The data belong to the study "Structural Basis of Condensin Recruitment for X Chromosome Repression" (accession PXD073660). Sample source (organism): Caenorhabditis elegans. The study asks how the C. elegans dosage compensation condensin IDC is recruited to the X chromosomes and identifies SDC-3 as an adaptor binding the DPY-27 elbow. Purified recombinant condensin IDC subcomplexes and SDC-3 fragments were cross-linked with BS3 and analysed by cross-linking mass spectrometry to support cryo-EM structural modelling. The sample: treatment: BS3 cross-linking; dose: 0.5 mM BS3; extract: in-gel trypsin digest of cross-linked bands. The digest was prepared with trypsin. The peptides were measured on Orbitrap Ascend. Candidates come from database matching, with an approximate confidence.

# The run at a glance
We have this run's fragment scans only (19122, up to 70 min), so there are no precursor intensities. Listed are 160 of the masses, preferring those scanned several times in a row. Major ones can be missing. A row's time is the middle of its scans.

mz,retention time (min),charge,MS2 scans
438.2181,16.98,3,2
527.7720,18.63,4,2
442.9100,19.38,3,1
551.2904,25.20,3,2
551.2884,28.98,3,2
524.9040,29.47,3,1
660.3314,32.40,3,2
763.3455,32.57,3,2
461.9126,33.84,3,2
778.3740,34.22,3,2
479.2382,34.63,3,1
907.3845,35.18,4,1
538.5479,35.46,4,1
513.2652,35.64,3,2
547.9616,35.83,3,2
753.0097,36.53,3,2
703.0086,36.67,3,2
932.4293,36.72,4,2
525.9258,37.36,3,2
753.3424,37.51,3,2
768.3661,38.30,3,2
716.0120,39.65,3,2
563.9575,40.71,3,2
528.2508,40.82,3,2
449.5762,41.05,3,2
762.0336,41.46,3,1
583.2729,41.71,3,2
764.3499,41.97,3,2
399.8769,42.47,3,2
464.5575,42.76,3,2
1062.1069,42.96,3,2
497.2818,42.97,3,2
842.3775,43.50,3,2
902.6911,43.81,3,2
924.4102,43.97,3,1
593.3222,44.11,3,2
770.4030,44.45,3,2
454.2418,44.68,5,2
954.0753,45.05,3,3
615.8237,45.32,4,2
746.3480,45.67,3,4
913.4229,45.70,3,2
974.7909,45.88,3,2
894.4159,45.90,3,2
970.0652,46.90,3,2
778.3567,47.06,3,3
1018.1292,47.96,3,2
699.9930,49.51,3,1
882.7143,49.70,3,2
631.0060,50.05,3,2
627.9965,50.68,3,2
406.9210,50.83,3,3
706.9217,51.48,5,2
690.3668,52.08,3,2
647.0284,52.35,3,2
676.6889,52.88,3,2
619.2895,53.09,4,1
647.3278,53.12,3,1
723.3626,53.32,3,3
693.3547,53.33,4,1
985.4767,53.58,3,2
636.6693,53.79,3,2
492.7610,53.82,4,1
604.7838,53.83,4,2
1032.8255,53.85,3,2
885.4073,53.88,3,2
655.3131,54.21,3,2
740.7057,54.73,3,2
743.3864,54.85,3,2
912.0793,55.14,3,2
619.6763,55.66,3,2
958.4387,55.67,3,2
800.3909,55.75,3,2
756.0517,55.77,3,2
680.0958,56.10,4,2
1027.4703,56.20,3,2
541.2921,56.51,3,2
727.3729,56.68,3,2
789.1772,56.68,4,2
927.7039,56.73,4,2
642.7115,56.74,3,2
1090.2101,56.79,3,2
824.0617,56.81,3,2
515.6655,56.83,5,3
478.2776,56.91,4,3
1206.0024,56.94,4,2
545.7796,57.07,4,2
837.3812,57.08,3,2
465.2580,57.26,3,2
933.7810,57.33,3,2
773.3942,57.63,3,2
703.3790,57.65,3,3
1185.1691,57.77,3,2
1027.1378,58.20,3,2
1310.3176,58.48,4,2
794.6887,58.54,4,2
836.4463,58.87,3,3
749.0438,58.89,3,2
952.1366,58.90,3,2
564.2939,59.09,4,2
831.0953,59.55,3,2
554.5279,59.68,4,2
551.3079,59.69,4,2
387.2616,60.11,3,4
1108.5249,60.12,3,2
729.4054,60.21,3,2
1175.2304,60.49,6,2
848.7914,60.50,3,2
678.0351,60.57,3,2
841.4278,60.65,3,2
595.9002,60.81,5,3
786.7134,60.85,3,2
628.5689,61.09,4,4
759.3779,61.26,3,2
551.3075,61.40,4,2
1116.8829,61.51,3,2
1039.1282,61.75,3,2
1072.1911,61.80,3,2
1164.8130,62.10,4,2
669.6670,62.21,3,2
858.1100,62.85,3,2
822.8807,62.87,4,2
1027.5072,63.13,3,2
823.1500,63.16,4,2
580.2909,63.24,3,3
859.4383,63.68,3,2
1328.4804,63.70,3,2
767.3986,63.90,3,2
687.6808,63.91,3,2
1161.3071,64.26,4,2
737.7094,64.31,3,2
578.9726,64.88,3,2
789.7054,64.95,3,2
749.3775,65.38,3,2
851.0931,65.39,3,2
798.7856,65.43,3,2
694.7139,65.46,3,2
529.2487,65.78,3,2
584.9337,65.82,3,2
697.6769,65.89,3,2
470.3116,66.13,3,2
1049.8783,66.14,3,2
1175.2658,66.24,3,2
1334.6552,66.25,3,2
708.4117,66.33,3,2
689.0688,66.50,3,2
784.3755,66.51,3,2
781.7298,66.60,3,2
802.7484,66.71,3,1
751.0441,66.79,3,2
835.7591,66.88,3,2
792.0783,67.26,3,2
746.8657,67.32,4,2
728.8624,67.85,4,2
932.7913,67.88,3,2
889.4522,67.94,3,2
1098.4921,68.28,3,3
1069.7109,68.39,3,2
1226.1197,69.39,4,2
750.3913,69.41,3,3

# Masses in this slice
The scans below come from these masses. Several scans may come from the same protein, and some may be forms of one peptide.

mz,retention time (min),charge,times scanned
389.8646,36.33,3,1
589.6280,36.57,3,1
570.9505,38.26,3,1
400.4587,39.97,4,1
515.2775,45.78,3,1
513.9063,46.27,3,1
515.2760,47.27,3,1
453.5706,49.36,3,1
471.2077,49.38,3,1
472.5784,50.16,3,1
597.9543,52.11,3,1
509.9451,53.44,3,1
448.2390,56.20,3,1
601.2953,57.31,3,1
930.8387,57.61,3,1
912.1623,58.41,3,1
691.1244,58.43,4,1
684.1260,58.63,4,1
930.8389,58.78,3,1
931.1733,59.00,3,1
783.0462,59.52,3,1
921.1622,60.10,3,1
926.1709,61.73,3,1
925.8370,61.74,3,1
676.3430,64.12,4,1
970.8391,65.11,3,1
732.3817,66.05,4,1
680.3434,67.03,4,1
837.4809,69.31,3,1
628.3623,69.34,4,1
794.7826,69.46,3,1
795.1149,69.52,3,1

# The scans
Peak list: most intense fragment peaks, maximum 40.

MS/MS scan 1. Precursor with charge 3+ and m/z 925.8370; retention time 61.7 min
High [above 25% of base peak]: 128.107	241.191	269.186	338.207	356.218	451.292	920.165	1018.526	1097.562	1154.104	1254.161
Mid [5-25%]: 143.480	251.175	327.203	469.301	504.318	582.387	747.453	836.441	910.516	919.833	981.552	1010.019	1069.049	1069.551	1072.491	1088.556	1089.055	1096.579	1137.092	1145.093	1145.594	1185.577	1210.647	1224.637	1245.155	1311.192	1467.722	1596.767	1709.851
Interpretation: (ac)-IISILGTPTKLENEQDAYSRPLFK
Match confidence: 0.85
Interpreted peaks: 1097.56 y19^2+ | 1254.16 y22^2+ | 1154.10 y20^2+ | 1018.53 y17^2+ | 241.19 a2 | 338.21 b3-H2O | 356.22 b3 | 451.29 b4-H2O | 920.17 parent-NH3^3+ | 269.19 b2 | 128.11 a1 | 1069.55 y18^2+ iso1 | 1210.65 y21^2+ | 981.55 y8 | 1089.06 y19-NH3^2+ | 919.83 parent-H2O^3+ | 1245.16 y22-H2O^2+ | 1096.58 y9 | 469.30 b4 | 1069.05 y18^2+ | 1145.59 y20-NH3^2+ | 1088.56 y19-H2O^2+ | 1467.72 y12 | 1224.64 y10 | 1709.85 y14 | 1596.77 y13 | 747.45 y6 | 910.52 y7 | 504.32 y4 | 1010.02 y17-NH3^2+ | 1145.09 y20-H2O^2+ | 582.39 b5 | 836.44 y22^3+ | 327.20 PTK internal | 251.18 b2-H2O

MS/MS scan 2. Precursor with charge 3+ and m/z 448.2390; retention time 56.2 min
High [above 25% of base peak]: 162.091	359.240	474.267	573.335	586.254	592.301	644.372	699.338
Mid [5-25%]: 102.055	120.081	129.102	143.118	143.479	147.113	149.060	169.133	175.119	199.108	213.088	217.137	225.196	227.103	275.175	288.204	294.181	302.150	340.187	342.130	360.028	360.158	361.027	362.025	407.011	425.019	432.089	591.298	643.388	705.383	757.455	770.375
Interpretation: LMDPELAVDALR
Match confidence: 0.99
Interpreted peaks: 474.27 y4 | 573.34 y5 | 644.37 y6 | 359.24 y3 | 586.25 b5 | 699.34 b6 | 770.38 b7 | 227.10 PE internal | 340.19 PEL internal | 175.12 y1 | 342.13 DPE internal | 360.16 b3 | 757.46 y7 | 288.20 y2 | 217.14 a2 | 102.06 imm E | 213.09 DP internal | 199.11 PE-CO internal

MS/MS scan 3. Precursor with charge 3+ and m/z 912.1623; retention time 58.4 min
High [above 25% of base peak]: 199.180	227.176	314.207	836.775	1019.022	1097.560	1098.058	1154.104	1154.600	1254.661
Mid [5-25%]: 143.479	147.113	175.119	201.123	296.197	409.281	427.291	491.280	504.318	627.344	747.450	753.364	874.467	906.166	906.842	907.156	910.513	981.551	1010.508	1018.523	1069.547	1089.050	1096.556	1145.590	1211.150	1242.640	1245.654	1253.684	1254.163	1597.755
Relative to scan 1, this peptide measures about 41.02 Da lighter. Shared peaks include scan 1's y4, y6, y7 and y8.
Interpretation: IISILGTPTKLEN(deam)EQDAYSRPLFK
Match confidence: 0.55
Not ruled out: IISILGTPTKLENEQ(deam)DAYSRPLFK [0.35]
Interpreted peaks for the first candidate: 1254.66 y22^2+ | 1098.06 y19^2+ | 1154.60 y20^2+ | 1019.02 y17^2+ | 199.18 a2 | 314.21 b3 | 227.18 b2 | 836.78 y22^3+ | 296.20 b3-H2O | 409.28 b4-H2O | 981.55 y8 | 906.17 parent-H2O^3+ | 427.29 b4 | 1245.65 y22-H2O^2+ | 1089.05 y19-H2O^2+ | 1069.55 y18^2+ | 1211.15 y21^2+ | 1597.76 y13 | 1145.59 y20-H2O^2+ | 874.47 y23^3+ | 747.45 y6 | 201.12 IS internal | 910.51 y7 | 504.32 y4 | 147.11 y1 | 1010.51 y17-NH3^2+ | 491.28 y8^2+

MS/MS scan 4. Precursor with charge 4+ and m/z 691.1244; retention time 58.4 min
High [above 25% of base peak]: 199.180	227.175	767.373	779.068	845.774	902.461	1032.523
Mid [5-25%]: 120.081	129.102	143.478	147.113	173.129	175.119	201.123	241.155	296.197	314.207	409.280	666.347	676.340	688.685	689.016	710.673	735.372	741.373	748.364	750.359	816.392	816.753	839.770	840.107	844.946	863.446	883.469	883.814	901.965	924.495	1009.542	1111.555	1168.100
Interpretation: IISILGTPTKLENEQDAYS(fo)RPLFK
Match confidence: 0.35
Interpreted peaks: 845.77 y22^3+ | 199.18 a2 | 779.07 y20^3+ | 1032.52 y17^2+ | 227.18 b2 | 173.13 IS-CO internal | 741.37 y19^3+ | 689.02 y17^3+ iso1 | 201.12 IS internal | 1111.56 y19^2+ | 688.69 y17^3+ | 1168.10 y20^2+ | 314.21 b3 | 296.20 b3-H2O | 120.08 imm F | 748.36 y12^2+ | 1009.54 y8 | 883.47 y23^3+ | 409.28 b4-H2O | 147.11 y1 | 129.10 y1-H2O

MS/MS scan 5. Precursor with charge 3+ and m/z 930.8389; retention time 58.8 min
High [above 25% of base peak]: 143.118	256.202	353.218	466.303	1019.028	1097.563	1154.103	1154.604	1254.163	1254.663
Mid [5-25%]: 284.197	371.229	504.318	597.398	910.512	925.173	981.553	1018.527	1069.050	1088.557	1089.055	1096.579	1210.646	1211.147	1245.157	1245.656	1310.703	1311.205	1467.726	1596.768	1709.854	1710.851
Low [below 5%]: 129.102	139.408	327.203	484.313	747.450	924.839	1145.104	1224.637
Compared with scan 1, the neutral mass is about 15.01 Da heavier. Shared peaks include scan 1's y13, y14, y17^2+, y18^2+, y19^2+, y20^2+, y21^2+ and y22^2+. Shifted by that mass: that scan's b2 to 284.20, b3 to 371.23, b4 to 484.31, b5 to 597.40.
Interpretation: (cam)-IISILGTPTKLENEQDAYSRPLFK
Match confidence: 0.85
Interpreted peaks: 1254.66 y22^2+ iso1 | 143.12 a1 | 1254.16 y22^2+ | 256.20 a2 | 1154.60 y20^2+ iso1 | 1097.56 y19^2+ | 353.22 b3-H2O | 1019.03 y17^2+ iso1 | 1154.10 y20^2+ | 466.30 b4-H2O | 1018.53 y17^2+ | 284.20 b2 | 371.23 b3 | 1211.15 y21^2+ iso1 | 1245.66 y22-NH3^2+ | 1311.21 y23^2+ iso1 | 981.55 y8 | 1089.06 y19-NH3^2+ | 925.17 parent-NH3^3+ | 1210.65 y21^2+ | 1310.70 y23^2+ | 1069.05 y18^2+ | 1096.58 y9 | 1245.16 y22-H2O^2+ | 1088.56 y19-H2O^2+ | 1596.77 y13 | 1710.85 y14 iso1 | 910.51 y7 | 1467.73 y12 | 504.32 y4 | 1709.85 y14 | 597.40 b5 | 1145.10 y20-H2O^2+ | 1224.64 y10 | 484.31 b4 | 747.45 y6 | 327.20 PTK internal | 129.10 y1-H2O | 924.84 parent-H2O^3+

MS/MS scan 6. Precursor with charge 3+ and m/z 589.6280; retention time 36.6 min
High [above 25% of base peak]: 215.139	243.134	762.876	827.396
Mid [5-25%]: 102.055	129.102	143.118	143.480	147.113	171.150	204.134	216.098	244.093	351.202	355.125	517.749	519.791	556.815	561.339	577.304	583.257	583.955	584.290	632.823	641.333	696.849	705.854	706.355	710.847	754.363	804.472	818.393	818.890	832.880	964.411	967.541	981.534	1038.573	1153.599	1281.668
Interpretation: unassigned

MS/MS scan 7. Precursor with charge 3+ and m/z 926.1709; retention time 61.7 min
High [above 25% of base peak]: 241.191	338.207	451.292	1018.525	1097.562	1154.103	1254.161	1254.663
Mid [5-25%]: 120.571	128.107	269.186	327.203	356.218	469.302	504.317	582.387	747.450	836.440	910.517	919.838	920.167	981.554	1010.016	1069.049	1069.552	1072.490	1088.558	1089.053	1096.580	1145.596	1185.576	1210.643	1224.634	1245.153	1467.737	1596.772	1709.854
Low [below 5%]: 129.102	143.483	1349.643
Interpretation: unidentified

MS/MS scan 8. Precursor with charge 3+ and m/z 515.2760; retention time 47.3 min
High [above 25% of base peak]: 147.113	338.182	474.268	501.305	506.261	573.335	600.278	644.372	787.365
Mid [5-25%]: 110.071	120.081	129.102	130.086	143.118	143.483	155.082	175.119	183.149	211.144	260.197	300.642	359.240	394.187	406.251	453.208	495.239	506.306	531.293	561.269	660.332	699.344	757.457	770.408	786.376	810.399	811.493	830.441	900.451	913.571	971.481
Compared with scan 2, this peptide measures about 201.11 Da heavier. Recurring here: scan 2's y1, y3, y4, y5, y6 and y7. Shifted by that mass: scan 2's b3 to 561.27 (b4 here), b5 to 787.37 (b6 here), b6 to 900.45 (b7 here), b7 to 971.48 (b8 here).
Interpretation: KLM(ox)D(cam)PELAVDALR
Match confidence: 0.55
Not ruled out: K(cam)LM(ox)DPELAVDALR [0.10]
Interpreted peaks for the first candidate: 787.37 b6 | 644.37 y6 | 573.34 y5 | 474.27 y4 | 757.46 y7 | 359.24 y3 | 561.27 b4 | 900.45 b7 | 175.12 y1 | 971.48 b8 | 394.19 b6^2+

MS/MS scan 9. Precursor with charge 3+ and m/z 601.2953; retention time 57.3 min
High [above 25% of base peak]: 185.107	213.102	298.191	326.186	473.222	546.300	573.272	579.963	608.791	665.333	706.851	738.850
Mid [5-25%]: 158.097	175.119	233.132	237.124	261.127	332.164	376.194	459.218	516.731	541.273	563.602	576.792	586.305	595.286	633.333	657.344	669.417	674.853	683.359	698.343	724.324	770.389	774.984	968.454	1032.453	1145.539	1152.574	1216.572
Interpretation: (ac)-LWMIALDM(ox)SHGINSR
Match confidence: 0.85
Interpreted peaks: 608.79 y11^2+ | 665.33 y12^2+ | 473.22 b3 | 546.30 y5 | 579.96 parent-CH4SO^3+ | 573.27 y10^2+ | 576.79 y11-CH4SO^2+ | 633.33 y12-CH4SO^2+ | 683.36 y6 | 770.39 y7 | 595.29 parent-H2O^3+ | 516.73 y9^2+ | 968.45 y9-CH4SO | 459.22 y8^2+ | 1032.45 y9 | 175.12 y1 | 1216.57 y11 | 657.34 b5 | 1145.54 y10 | 541.27 y10-CH4SO^2+ | 1152.57 y11-CH4SO | 376.19 y3 | 586.31 b4

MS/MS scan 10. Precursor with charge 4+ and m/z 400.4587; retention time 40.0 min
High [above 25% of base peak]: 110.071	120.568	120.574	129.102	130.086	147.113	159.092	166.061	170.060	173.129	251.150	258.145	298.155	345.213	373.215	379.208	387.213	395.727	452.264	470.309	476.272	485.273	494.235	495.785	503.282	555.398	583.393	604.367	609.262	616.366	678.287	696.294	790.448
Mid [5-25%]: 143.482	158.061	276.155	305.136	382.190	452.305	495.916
Interpretation: IHQDDSLWKSIEK
Match confidence: 0.99
Interpreted peaks: 395.73 y6^2+ | 476.27 y4 | 159.09 imm W | 251.15 b2 | 129.10 y1-H2O | 604.37 y5 | 790.45 y6 | 696.29 b6 | 147.11 y1 | 494.24 b4 | 495.79 y8^2+ | 387.21 y6-NH3^2+ | 258.15 y2-H2O | 609.26 b5 | 130.09 y1-NH3 | 678.29 b6-H2O | 110.07 imm H | 452.26 y7^2+ | 379.21 b3 | 276.16 y2 | 495.92 y12^3+ | 305.14 b5^2+

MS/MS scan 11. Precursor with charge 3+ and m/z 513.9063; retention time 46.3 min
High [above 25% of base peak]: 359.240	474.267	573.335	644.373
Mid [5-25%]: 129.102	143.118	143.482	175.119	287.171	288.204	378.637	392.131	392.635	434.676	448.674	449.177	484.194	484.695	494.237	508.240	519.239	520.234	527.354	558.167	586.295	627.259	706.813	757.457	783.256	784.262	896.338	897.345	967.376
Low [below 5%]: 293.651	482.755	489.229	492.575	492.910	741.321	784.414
Compared with scan 2, the neutral mass is about 197.00 Da heavier. Recurring here: that scan's y1, y2, y3, y4, y5, y6 and y7. Moved by the same mass: scan 2's b5 to 783.26 (b6 here), b6 to 896.34 (b7 here), b7 to 967.38 (b8 here).
Interpretation: KLM(ox)DPELAVDALR and an iron(III) ion in place of three protons (+52.911 Da), position not fixed by the fragments
Match confidence: 0.90
Interpreted peaks: 474.27 y4 | 573.34 y5 | 644.37 y6 | 359.24 y3 | 967.38 b8 | 175.12 y1 | 392.13 b6^2+ | 287.17 y5^2+ | 449.18 b7^2+ iso1 | 448.67 b7^2+ | 484.19 b8^2+ | 757.46 y7 | 783.26 b6 | 896.34 b7 | 288.20 y2 | 492.91 parent-CH4SO^3+ iso1 | 492.58 parent-CH4SO^3+

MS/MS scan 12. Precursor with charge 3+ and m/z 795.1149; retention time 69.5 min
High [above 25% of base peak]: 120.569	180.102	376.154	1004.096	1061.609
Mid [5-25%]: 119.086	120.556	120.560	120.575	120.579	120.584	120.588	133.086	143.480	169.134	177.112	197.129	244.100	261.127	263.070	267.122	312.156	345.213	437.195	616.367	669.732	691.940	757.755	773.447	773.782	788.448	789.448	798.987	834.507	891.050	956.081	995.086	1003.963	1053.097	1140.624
Interpretation: LM(ox)DPELAVDALRIISILGTPTK selected as M+1
Match confidence: 0.90
Interpreted peaks: 1004.10 y19^2+ | 1061.61 y20^2+ | 376.15 b3 | 261.13 b2 | 773.78 parent-CH4SO^3+ iso1 | 834.51 y16^2+ | 345.21 y3 | 773.45 parent-CH4SO^3+ | 263.07 M(ox)D internal | 798.99 y15^2+ | 891.05 y17^2+ | 995.09 y19-H2O^2+ | 1053.10 y20-NH3^2+ | 312.16 b3-CH4SO | 197.13 b2-CH4SO | 691.94 y13^2+ | 669.73 y19^3+ | 616.37 y6

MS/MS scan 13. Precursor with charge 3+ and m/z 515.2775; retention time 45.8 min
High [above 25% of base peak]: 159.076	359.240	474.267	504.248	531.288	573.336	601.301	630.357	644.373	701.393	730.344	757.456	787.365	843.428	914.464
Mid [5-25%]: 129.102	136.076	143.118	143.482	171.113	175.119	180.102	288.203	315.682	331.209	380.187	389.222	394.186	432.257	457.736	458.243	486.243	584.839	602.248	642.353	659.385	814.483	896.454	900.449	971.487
Interpretation: KLM(ox)DPE(cam)LAVDALR
Match confidence: 0.40
Not ruled out: KLM(ox)DPELAVD(cam)ALR [0.30]
Interpreted peaks for the first candidate: 644.37 y6 | 787.37 b6 | 474.27 y4 | 573.34 y5 | 359.24 y3 | 757.46 y7 | 504.25 b4 | 601.30 b5 | 175.12 y1 | 900.45 b7 | 394.19 b6^2+ | 971.49 b8 | 143.12 AV-CO internal | 486.24 b8^2+ | 288.20 y2 | 389.22 b3 | 171.11 AV internal

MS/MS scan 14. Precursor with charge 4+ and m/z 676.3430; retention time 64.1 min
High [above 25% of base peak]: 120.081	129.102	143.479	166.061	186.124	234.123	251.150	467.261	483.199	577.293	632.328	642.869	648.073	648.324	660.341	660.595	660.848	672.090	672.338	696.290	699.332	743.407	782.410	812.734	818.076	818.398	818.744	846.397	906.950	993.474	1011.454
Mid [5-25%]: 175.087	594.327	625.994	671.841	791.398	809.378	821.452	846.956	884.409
Interpretation: IHQDDSLW(ox)KSIEKLFFYEIM(ox)K
Match confidence: 0.40
Interpreted peaks: 251.15 b2 | 660.60 parent-CH4SO^4+ iso1 | 648.32 y20^4+ iso1 | 648.07 y20^4+ | 129.10 y1-H2O | 818.08 y19^3+ | 782.41 y12^2+ | 672.09 parent-NH3^4+ | 672.34 parent-NH3^4+ iso1 | 993.47 y7 | 696.29 b6 | 120.08 imm F | 660.85 parent-CH4SO^4+ iso2 | 699.33 y5 | 660.34 parent-CH4SO^4+ | 1011.45 b8 | 809.38 b7 | 671.84 parent-H2O^4+

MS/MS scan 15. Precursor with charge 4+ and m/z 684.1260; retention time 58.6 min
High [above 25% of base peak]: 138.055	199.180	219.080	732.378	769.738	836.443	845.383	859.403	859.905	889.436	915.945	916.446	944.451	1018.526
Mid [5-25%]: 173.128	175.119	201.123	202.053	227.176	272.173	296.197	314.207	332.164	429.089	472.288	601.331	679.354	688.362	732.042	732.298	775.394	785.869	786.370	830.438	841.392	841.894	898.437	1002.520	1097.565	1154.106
Relative to scan 5, the neutral mass is about 57.02 Da lighter. Recurring here: scan 5's y17^2+, y19^2+ and y20^2+. Moved by the same mass: scan 5's b2 to 227.18, b3 to 314.21.
Interpretation: IISILGTPTKLENEQDAYSRPLFK
Match confidence: 0.60
Interpreted peaks: 836.44 y22^3+ | 199.18 a2 | 732.38 y19^3+ iso1 | 769.74 y20^3+ | 1018.53 y17^2+ | 227.18 b2 | 1097.57 y19^2+ | 732.04 y19^3+ | 679.35 y17^3+ | 1154.11 y20^2+ | 296.20 b3-H2O | 314.21 b3

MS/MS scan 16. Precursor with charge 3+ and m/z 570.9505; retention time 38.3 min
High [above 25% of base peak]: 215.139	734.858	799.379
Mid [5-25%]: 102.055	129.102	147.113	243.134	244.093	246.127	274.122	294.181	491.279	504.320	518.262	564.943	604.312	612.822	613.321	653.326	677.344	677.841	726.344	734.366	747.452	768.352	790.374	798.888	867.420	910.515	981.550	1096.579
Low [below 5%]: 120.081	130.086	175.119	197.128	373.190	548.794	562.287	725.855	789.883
Against scan 5, the neutral mass is about 1079.67 Da lighter. Shared peaks include that scan's y4, y6, y7, y8 and y9.
Interpretation: LEN(deam)EQDAYSRPLFK
Match confidence: 0.90
Not ruled out: LENEQ(deam)DAYSRPLFK [0.05]
Interpreted peaks for the first candidate: 734.86 y12^2+ | 215.14 a2 | 799.38 y13^2+ | 243.13 b2 | 790.37 y13-H2O^2+ | 677.84 y11^2+ iso1 | 1096.58 y9 | 910.52 y7 | 981.55 y8 | 747.45 y6 | 726.34 y12-NH3^2+ | 613.32 y10^2+ iso1 | 612.82 y10^2+ | 677.34 y11^2+ | 129.10 y1-H2O | 147.11 y1 | 604.31 y10-NH3^2+ | 491.28 y8^2+ | 102.06 imm E | 504.32 y4 | 294.18 y2 | 564.94 parent-H2O^3+ | 244.09 QD internal | 725.86 y12-H2O^2+ | 130.09 y1-NH3 | 548.79 y9^2+ | 120.08 imm F

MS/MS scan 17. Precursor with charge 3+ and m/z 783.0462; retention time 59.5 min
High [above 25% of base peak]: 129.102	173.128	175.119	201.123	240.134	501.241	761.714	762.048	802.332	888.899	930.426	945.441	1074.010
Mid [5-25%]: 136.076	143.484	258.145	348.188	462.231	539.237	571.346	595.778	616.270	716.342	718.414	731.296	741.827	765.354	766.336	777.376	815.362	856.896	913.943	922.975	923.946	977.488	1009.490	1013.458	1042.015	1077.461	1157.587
Interpretation: SIEKLFFYEIM(ox)KADDNPDR
Match confidence: 0.99
Interpreted peaks: 762.05 parent-CH4SO^3+ iso1 | 173.13 a2 | 761.71 parent-CH4SO^3+ | 802.33 y7 | 501.24 y4 | 888.90 y14^2+ | 945.44 y15^2+ | 930.43 y8 | 240.13 EK-H2O internal | 201.12 b2 | 175.12 y1 | 1074.01 y17^2+ | 571.35 b5 | 731.30 y6 | 1157.59 b9 | 1013.46 y9-CH4SO | 777.38 parent-NH3^3+ | 1077.46 y9 | 815.36 y13^2+ | 741.83 y12^2+ | 136.08 imm Y | 856.90 y14-CH4SO^2+ | 616.27 y5 | 716.34 y17^3+ | 923.95 b15^2+ | 1042.02 y17-CH4SO^2+ | 1009.49 y16^2+ | 539.24 y9^2+ | 977.49 y16-CH4SO^2+ | 258.15 EK internal | 595.78 y10^2+ | 718.41 b6

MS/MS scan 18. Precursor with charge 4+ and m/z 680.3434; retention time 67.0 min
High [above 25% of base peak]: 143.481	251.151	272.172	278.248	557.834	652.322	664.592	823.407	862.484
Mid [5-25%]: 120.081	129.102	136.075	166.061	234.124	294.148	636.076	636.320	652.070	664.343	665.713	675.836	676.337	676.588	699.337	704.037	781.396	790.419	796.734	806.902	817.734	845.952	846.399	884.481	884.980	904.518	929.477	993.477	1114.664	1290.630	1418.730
Interpretation: IHQDDSLW(diox)KSIEKLFFYEIM(ox)K
Match confidence: 0.35
Interpreted peaks: 652.32 y20^4+ iso1 | 251.15 b2 | 664.59 parent-CH4SO^4+ iso1 | 823.41 y19^3+ | 129.10 y1-H2O | 652.07 y20^4+ | 664.34 parent-CH4SO^4+ | 699.34 y5 | 993.48 y7 | 846.40 y6 | 120.08 imm F | 806.90 b13^2+ | 675.84 parent-H2O^4+ | 704.04 y16^3+ | 294.15 y2 | 136.08 imm Y | 929.48 y7-CH4SO

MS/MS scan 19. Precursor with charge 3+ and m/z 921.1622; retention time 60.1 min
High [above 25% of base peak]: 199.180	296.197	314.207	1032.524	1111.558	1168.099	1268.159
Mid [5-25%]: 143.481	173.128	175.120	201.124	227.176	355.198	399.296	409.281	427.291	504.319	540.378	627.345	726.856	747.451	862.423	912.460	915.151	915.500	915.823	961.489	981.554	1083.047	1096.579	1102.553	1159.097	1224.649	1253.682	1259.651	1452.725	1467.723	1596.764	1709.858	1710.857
Compared with scan 5, this peptide measures about 29.03 Da lighter. Recurring here: scan 5's y4, y6, y8, y9, y12, y13 and y14. Moved by the same mass, divided by the ion's charge: that scan's y19^2+ to 1083.05 (y18^2+ here).
Interpretation: IISILGTPTK(fo)LENEQDAYSRPLFK
Match confidence: 0.65
Not ruled out: IISILGTPT(fo)KLENEQDAYSRPLFK [0.20]
Interpreted peaks for the first candidate: 1111.56 y19^2+ | 1032.52 y17^2+ | 1268.16 y22^2+ | 1168.10 y20^2+ | 199.18 a2 | 296.20 b3-H2O | 314.21 b3 | 1083.05 y18^2+ | 227.18 b2 | 409.28 b4-H2O | 1102.55 y19-H2O^2+ | 427.29 b4 | 1259.65 y22-NH3^2+ | 1159.10 y20-H2O^2+ | 173.13 IS-CO internal | 201.12 IS internal | 1710.86 y14 iso1 | 399.30 a4 | 981.55 y8 | 1596.76 y13 | 1467.72 y12 | 504.32 y4 | 1709.86 y14 | 540.38 b5 | 355.20 PTK(fo) internal | 747.45 y6 | 1096.58 y9

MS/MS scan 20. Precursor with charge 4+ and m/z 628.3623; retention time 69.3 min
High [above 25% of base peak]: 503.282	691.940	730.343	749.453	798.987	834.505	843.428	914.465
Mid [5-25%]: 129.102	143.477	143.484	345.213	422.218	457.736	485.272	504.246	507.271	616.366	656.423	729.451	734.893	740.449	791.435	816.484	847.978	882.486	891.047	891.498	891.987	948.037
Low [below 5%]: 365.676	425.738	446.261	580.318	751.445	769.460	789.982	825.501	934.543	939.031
Interpretation: KLM(ox)DPELAVDALRIISILGTPTK
Match confidence: 0.99
Interpreted peaks: 749.45 y14^2+ | 798.99 y15^2+ | 730.34 b6 | 834.51 y16^2+ | 914.47 b8 | 503.28 y5 | 843.43 b7 | 691.94 y13^2+ | 948.04 b17^2+ | 616.37 y6 | 791.44 b14^2+ | 345.21 y3 | 816.48 y8 | 882.49 b16-H2O^2+ | 457.74 b8^2+ | 891.50 b16^2+ | 891.05 y17^2+ | 504.25 b4 | 847.98 b15^2+ | 485.27 y5-H2O | 656.42 y12^2+ | 422.22 b7^2+ | 740.45 y14-H2O^2+ | 734.89 b13^2+ | 729.45 y7 | 129.10 y1-H2O | 507.27 b9^2+ | 939.03 b17-H2O^2+ | 446.26 y4 | 789.98 y15-H2O^2+ | 365.68 b6^2+ | 825.50 y16-H2O^2+

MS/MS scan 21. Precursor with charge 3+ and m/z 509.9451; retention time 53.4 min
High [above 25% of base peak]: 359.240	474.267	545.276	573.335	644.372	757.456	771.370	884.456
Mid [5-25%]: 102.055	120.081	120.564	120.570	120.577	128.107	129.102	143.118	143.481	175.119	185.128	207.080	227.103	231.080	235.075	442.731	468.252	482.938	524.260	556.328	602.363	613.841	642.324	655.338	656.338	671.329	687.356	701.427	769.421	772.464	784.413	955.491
Interpretation: KLMD(cam)PELAVDALR
Match confidence: 0.40
Not ruled out: KLM(cam)DPELAVDALR [0.15]; K(cam)LMDPELAVDALR [0.10]
Interpreted peaks for the first candidate: 771.37 b6 | 644.37 y6 | 573.34 y5 | 474.27 y4 | 757.46 y7 | 884.46 b7 | 359.24 y3 | 545.28 b4 | 955.49 b8 | 175.12 y1 | 442.73 b7^2+ | 227.10 PE internal | 642.32 b5 | 102.06 imm E | 185.13 LA internal

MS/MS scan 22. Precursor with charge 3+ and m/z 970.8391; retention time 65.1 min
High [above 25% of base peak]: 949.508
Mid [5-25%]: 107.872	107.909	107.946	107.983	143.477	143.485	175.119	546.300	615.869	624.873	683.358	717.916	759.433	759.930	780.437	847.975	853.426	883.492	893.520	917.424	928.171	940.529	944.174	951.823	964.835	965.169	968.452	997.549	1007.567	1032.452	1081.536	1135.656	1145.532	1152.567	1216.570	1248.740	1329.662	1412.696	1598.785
Compared with scan 9, the neutral mass is about 1108.63 Da heavier. The peaks in common include that scan's y1, y5, y6, y9, y10 and y11.
Interpretation: RPIEANVINKLWM(ox)IALDM(ox)SHGINSR
Match confidence: 0.99
Interpreted peaks: 949.51 parent-CH4SO^3+ | 965.17 parent-NH3^3+ | 1216.57 y11 | 893.52 b8 | 624.87 b11^2+ | 1007.57 b9 | 917.42 y8 | 1145.53 y10 | 1032.45 y9 | 964.84 parent-H2O^3+ | 780.44 b7 | 997.55 b17^2+ | 546.30 y5 | 883.49 b15^2+ | 1081.54 y10-CH4SO | 717.92 b12^2+ | 1329.66 y12 | 853.43 y8-CH4SO | 847.98 b14^2+ | 615.87 b11-H2O^2+ | 968.45 y9-CH4SO | 1412.70 y13-CH4SO | 1248.74 b11 | 683.36 y6 | 1135.66 b10 | 175.12 y1

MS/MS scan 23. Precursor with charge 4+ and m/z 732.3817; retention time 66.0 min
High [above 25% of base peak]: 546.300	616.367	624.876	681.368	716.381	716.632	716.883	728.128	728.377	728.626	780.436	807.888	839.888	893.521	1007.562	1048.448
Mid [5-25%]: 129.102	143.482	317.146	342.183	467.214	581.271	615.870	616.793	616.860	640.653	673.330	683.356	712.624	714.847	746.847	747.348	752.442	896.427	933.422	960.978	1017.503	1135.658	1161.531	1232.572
Against scan 22, this peptide measures about 16.00 Da heavier. Recurring here: scan 22's b7, b8, b9, b10, b11^2+, y5 and y6. Moved by the same mass: that scan's y8 to 933.42, y9 to 1048.45, y10 to 1161.53, y11 to 1232.57.
Interpretation: RPIEANVINKLWM(ox)IALDM(diox)SHGINSR
Match confidence: 0.85
Interpreted peaks: 716.63 parent-CH4SO^4+ iso1 | 716.88 parent-CH4SO^4+ iso2 | 780.44 b7 | 716.38 parent-CH4SO^4+ | 893.52 b8 | 728.38 parent-NH3^4+ iso1 | 728.63 parent-NH3^4+ iso2 | 546.30 y5 | 728.13 parent-NH3^4+ | 839.89 y14^2+ | 681.37 b6 | 624.88 b11^2+ | 1007.56 b9 | 807.89 y14-CH4SO^2+ | 616.37 b11-NH3^2+ | 1048.45 y9 | 1232.57 y11 | 747.35 y13^2+ iso1 | 615.87 b11-H2O^2+ | 896.43 y15^2+ | 673.33 y12^2+ | 616.79 y11^2+ | 752.44 a7 | 746.85 y13^2+ | 1017.50 y17^2+ | 1161.53 y10 | 467.21 y8^2+ | 1135.66 b10 | 342.18 y6^2+ | 714.85 y13-CH4SO^2+ | 683.36 y6 | 581.27 y10^2+ | 933.42 y8 | 640.65 y16^3+

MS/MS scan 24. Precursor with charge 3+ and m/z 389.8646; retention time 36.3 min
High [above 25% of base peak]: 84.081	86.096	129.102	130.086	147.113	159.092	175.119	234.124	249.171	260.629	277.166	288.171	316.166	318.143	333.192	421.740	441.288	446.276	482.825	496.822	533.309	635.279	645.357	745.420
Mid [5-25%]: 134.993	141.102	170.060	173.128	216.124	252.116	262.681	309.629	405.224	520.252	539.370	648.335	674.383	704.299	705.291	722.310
Interpretation: (+26)-IHQDDSLWK
Match confidence: 0.75
Interpreted peaks: 159.09 imm W | 333.19 y2 | 84.08 imm K-NH3 | 86.10 imm L/I | 277.17 b2 | 249.17 a2 | 147.11 y1 | 260.63 b4^2+ | 533.31 y4 | 130.09 y1-NH3 | 129.10 y1-H2O | 635.28 b5 | 318.14 b5^2+ | 446.28 y3 | 316.17 y2-NH3 | 704.30 b6-H2O | 520.25 b4 | 405.22 b3 | 722.31 b6 | 252.12 b4-NH3^2+ | 648.34 y5 | 705.29 b6-NH3 | 309.63 b5-NH3^2+

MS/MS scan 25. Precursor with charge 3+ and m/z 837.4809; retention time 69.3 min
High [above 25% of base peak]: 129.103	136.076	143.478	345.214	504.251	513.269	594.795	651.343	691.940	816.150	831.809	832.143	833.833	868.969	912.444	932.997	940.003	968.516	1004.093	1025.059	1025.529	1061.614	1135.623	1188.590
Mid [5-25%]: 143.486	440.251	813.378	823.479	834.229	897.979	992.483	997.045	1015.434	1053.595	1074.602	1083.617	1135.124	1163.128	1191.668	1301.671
Same neutral mass as scan 20, at another charge and at about the same time. Recurring here: that scan's b4, y3 and y13^2+.
Interpretation: KLM(ox)DPELAVDALRIISILGTPTK
Match confidence: 0.90
Interpreted peaks: 1004.09 y19^2+ | 816.15 parent-CH4SO^3+ | 832.14 parent-NH3^3+ iso1 | 504.25 b4 | 831.81 parent-NH3^3+ | 345.21 y3 | 129.10 y1-H2O | 1135.62 y21^2+ iso1 | 691.94 y13^2+ | 1061.61 y20^2+ | 440.25 b4-CH4SO | 1191.67 y22^2+ | 1074.60 b20-H2O^2+ | 1135.12 y21^2+ | 1083.62 b20^2+

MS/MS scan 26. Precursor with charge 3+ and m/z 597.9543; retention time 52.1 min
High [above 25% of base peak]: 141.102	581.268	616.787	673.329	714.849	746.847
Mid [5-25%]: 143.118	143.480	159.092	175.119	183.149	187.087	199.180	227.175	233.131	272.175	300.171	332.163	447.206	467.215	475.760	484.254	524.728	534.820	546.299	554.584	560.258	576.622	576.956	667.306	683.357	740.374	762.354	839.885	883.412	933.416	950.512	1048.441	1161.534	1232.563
Against scan 23, the neutral mass is about 1134.66 Da lighter. The peaks in common include that scan's y9, y10, y10^2+, y11, y11^2+, y12^2+, y13^2+ and y14^2+.
Interpretation: LWM(ox)IALDM(diox)SHGINSR
Match confidence: 0.90
Interpreted peaks: 746.85 y13^2+ | 616.79 y11^2+ | 673.33 y12^2+ | 581.27 y10^2+ | 714.85 y13-CH4SO^2+ | 300.17 b2 | 546.30 y5 | 560.26 y14^3+ | 272.18 a2 | 1232.56 y11 | 1048.44 y9 | 1161.53 y10 | 576.96 parent-CH4SO^3+ iso1 | 175.12 y1 | 683.36 y6 | 447.21 b3 | 524.73 y9^2+ | 576.62 parent-CH4SO^3+ | 159.09 imm W | 933.42 y8 | 839.89 y14^2+ | 332.16 M(ox)IA internal | 467.22 y8^2+

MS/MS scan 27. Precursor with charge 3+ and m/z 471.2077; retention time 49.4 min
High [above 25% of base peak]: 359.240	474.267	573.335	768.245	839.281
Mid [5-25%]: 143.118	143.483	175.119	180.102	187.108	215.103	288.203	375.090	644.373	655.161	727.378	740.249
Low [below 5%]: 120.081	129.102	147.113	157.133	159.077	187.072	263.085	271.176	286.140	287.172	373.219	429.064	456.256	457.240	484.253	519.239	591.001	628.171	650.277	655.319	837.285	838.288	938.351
Relative to scan 11, this peptide measures about 128.10 Da lighter. The peaks in common include that scan's y1, y2, y3, y4, y5, y5^2+ and y6. Shifted by that mass: that scan's b6 to 655.16 (b5 here), b7 to 768.25 (b6 here), b8 to 839.28 (b7 here).
Interpretation: LM(ox)DPELAVDALR and an iron(III) ion in place of three protons (+52.911 Da), position not fixed by the fragments
Match confidence: 0.90
Interpreted peaks: 474.27 y4 | 839.28 b7 | 359.24 y3 | 768.25 b6 | 573.34 y5 | 175.12 y1 | 655.16 b5 | 644.37 y6 | 288.20 y2 | 187.11 VD-CO internal | 215.10 VD internal | 740.25 a6 | 271.18 y2-NH3 | 429.06 b3 | 187.07 DA internal | 287.17 y5^2+ | 159.08 DA-CO internal | 456.26 y4-H2O | 286.14 AVD internal | 457.24 y4-NH3 | 938.35 b8

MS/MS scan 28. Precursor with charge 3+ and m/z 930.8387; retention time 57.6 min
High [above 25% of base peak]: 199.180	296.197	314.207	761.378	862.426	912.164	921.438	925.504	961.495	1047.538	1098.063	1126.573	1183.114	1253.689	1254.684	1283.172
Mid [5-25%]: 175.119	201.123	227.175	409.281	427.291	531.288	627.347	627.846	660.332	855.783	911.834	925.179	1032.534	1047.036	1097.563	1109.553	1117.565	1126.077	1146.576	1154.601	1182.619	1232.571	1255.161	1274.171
Interpretation: IISILGTPTK(cam)LENEQDAYSRPLFK
Match confidence: 0.15
Not ruled out: IISILGTPTKLENEQD(cam)AYSRPLFK [0.05]; IISILGTPTKLENE(cam)QDAYSRPLFK [0.05]; IISILGTPTKLE(cam)NEQDAYSRPLFK [0.05]
Interpreted peaks for the first candidate: 199.18 a2 | 1098.06 y18^2+ iso1 | 296.20 b3-H2O | 314.21 b3 | 227.18 b2 | 1097.56 y18^2+ | 409.28 b4-H2O | 1126.08 y19^2+ | 1117.57 y19-NH3^2+ | 1047.04 y17^2+ | 427.29 b4 | 1182.62 y20^2+

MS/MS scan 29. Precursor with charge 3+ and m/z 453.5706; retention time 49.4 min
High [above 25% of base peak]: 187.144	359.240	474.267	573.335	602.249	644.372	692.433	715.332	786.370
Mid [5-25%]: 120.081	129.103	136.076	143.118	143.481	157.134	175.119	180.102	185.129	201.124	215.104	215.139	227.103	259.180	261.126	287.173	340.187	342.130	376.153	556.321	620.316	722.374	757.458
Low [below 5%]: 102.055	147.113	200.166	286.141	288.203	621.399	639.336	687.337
Against scan 2, the neutral mass is about 15.99 Da heavier. Shared peaks include that scan's y1, y2, y3, y4, y5, y6 and y7. Moved by the same mass: scan 2's b3 to 376.15, b5 to 602.25, b6 to 715.33, b7 to 786.37.
Interpretation: LM(ox)DPELAVDALR
Match confidence: 0.99
Interpreted peaks: 474.27 y4 | 573.34 y5 | 715.33 b6 | 602.25 b5 | 644.37 y6 | 359.24 y3 | 786.37 b7 | 175.12 y1 | 376.15 b3 | 261.13 b2 | 340.19 PEL internal | 757.46 y7 | 287.17 y5^2+ | 342.13 DPE internal | 722.37 b7-CH4SO | 227.10 PE internal | 185.13 LA internal | 157.13 LA-CO internal | 215.10 VD internal | 687.34 a6 | 288.20 y2 | 286.14 AVD internal | 102.06 imm E

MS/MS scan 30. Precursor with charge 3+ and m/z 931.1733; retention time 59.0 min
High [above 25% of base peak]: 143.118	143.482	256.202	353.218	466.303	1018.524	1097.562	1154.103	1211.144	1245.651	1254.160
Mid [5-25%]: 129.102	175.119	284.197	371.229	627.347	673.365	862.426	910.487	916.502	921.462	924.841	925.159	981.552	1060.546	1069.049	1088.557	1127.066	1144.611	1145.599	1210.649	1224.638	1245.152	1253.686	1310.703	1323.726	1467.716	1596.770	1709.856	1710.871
Interpretation: no reliable match

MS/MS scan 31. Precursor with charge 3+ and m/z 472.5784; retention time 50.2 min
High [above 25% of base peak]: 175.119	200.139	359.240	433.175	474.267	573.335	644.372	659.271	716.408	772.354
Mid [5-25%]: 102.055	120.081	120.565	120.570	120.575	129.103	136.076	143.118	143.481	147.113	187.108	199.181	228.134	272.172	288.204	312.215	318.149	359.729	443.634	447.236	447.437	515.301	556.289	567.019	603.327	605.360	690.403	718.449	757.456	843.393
Against scan 29, this peptide measures about 57.02 Da heavier. Recurring here: scan 29's y1, y2, y3, y4, y5, y6 and y7. Shifted by that mass: that scan's b2 to 318.15, b3 to 433.18, b5 to 659.27, b6 to 772.35, b7 to 843.39.
Interpretation: (cam)-LM(ox)DPELAVDALR
Match confidence: 0.90
Interpreted peaks: 474.27 y4 | 573.34 y5 | 659.27 b5 | 644.37 y6 | 433.18 b3 | 359.24 y3 | 175.12 y1 | 772.35 b6 | 143.12 a1 | 843.39 b7 | 288.20 y2 | 102.06 imm E | 318.15 b2 | 757.46 y7

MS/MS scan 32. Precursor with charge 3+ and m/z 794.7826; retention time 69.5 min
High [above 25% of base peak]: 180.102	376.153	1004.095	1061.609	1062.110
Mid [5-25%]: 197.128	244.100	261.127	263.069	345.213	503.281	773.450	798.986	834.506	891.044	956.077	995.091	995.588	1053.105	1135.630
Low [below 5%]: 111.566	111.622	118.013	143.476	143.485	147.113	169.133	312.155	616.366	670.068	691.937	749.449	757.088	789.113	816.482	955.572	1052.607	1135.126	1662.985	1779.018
Relative to scan 20, this peptide measures about 128.09 Da lighter. Recurring here: that scan's y5, y6, y8, y13^2+, y14^2+, y15^2+, y16^2+ and y17^2+. Shifted by that mass: scan 20's b4 to 376.15 (b3 here).
Interpretation: LM(ox)DPELAVDALRIISILGTPTK
Match confidence: 0.99
Interpreted peaks: 1062.11 y20^2+ iso1 | 1004.10 y19^2+ | 1061.61 y20^2+ | 376.15 b3 | 261.13 b2 | 345.21 y3 | 834.51 y16^2+ | 773.45 parent-CH4SO^3+ | 891.04 y17^2+ | 263.07 M(ox)D internal | 798.99 y15^2+ | 197.13 b2-CH4SO | 995.59 y19-NH3^2+ | 1135.63 y21^2+ iso1 | 1053.11 y20-H2O^2+ iso1 | 956.08 y18^2+ iso1 | 995.09 y19-H2O^2+ | 503.28 y5 | 312.16 b3-CH4SO | 816.48 y8 | 691.94 y13^2+ | 1052.61 y20-H2O^2+ | 749.45 y14^2+ | 789.11 parent-NH3^3+ | 955.57 y18^2+ | 616.37 y6 | 1135.13 y21^2+ | 147.11 y1 | 757.09 y21^3+

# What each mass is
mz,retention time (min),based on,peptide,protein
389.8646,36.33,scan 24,(+26)-IHQDDSLWK (uncertain),"dpy-28, if the peptide is right"
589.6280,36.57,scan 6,unassigned,-
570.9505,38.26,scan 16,LEN(deam)EQDAYSRPLFK (site uncertain),dpy-28
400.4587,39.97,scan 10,IHQDDSLWKSIEK,dpy-28
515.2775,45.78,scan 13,KLM(ox)DPE(cam)LAVDALR (only a guess),"dpy-28, if the peptide is right"
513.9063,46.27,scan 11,"KLM(ox)DPELAVDALR and an iron(III) ion in place of three protons (+52.911 Da), position not fixed by the fragments",dpy-28
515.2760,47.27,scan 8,KLM(ox)D(cam)PELAVDALR (uncertain),"dpy-28, if the peptide is right"
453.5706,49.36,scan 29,LM(ox)DPELAVDALR,dpy-28
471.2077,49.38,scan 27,"LM(ox)DPELAVDALR plus an iron(III) ion in place of three protons (+52.911 Da), site not determined",dpy-28
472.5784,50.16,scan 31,(cam)-LM(ox)DPELAVDALR,dpy-28
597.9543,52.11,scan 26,LWM(ox)IALDM(diox)SHGINSR,dpy-28
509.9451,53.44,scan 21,KLMD(cam)PELAVDALR (only a guess),"dpy-28, if the peptide is right"
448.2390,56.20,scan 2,LMDPELAVDALR,dpy-28
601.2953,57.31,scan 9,(ac)-LWMIALDM(ox)SHGINSR,dpy-28
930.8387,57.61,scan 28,IISILGTPTK(cam)LENEQDAYSRPLFK (only a guess),"dpy-28, if the peptide is right"
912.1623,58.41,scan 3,IISILGTPTKLEN(deam)EQDAYSRPLFK (site uncertain),dpy-28
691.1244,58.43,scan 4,IISILGTPTKLENEQDAYS(fo)RPLFK (only a guess),"dpy-28, if the peptide is right"
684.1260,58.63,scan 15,IISILGTPTKLENEQDAYSRPLFK (uncertain),"dpy-28, if the peptide is right"
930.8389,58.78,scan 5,(cam)-IISILGTPTKLENEQDAYSRPLFK,dpy-28
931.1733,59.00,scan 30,unassigned,-
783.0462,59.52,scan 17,SIEKLFFYEIM(ox)KADDNPDR,dpy-28
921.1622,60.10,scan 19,IISILGTPTK(fo)LENEQDAYSRPLFK (site uncertain),dpy-28
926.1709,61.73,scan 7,unassigned,-
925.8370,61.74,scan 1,(ac)-IISILGTPTKLENEQDAYSRPLFK,dpy-28
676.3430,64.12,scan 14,IHQDDSLW(ox)KSIEKLFFYEIM(ox)K (only a guess),"dpy-28, if the peptide is right"
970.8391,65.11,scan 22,RPIEANVINKLWM(ox)IALDM(ox)SHGINSR,dpy-28
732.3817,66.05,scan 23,RPIEANVINKLWM(ox)IALDM(diox)SHGINSR,dpy-28
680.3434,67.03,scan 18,IHQDDSLW(diox)KSIEKLFFYEIM(ox)K (only a guess),"dpy-28, if the peptide is right"
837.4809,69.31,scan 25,KLM(ox)DPELAVDALRIISILGTPTK,dpy-28
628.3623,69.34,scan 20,KLM(ox)DPELAVDALRIISILGTPTK,dpy-28
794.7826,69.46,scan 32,LM(ox)DPELAVDALRIISILGTPTK,dpy-28
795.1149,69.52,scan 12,LM(ox)DPELAVDALRIISILGTPTK selected as M+1,dpy-28

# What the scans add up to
- Scans 1, 2, 3, 5, 9, 10, 11, 12, 16, 17, 19, 20, 22, 23, 25, 26, 27, 29, 31 and 32: 10 peptides of Condensin complex subunit 1 (dpy-28, Q9U2M1). These scans cover residues 827-851 and 882-946 of its 1499 residues. Scans 4, 8, 13, 14, 15, 18, 21, 24 and 28 may belong here too.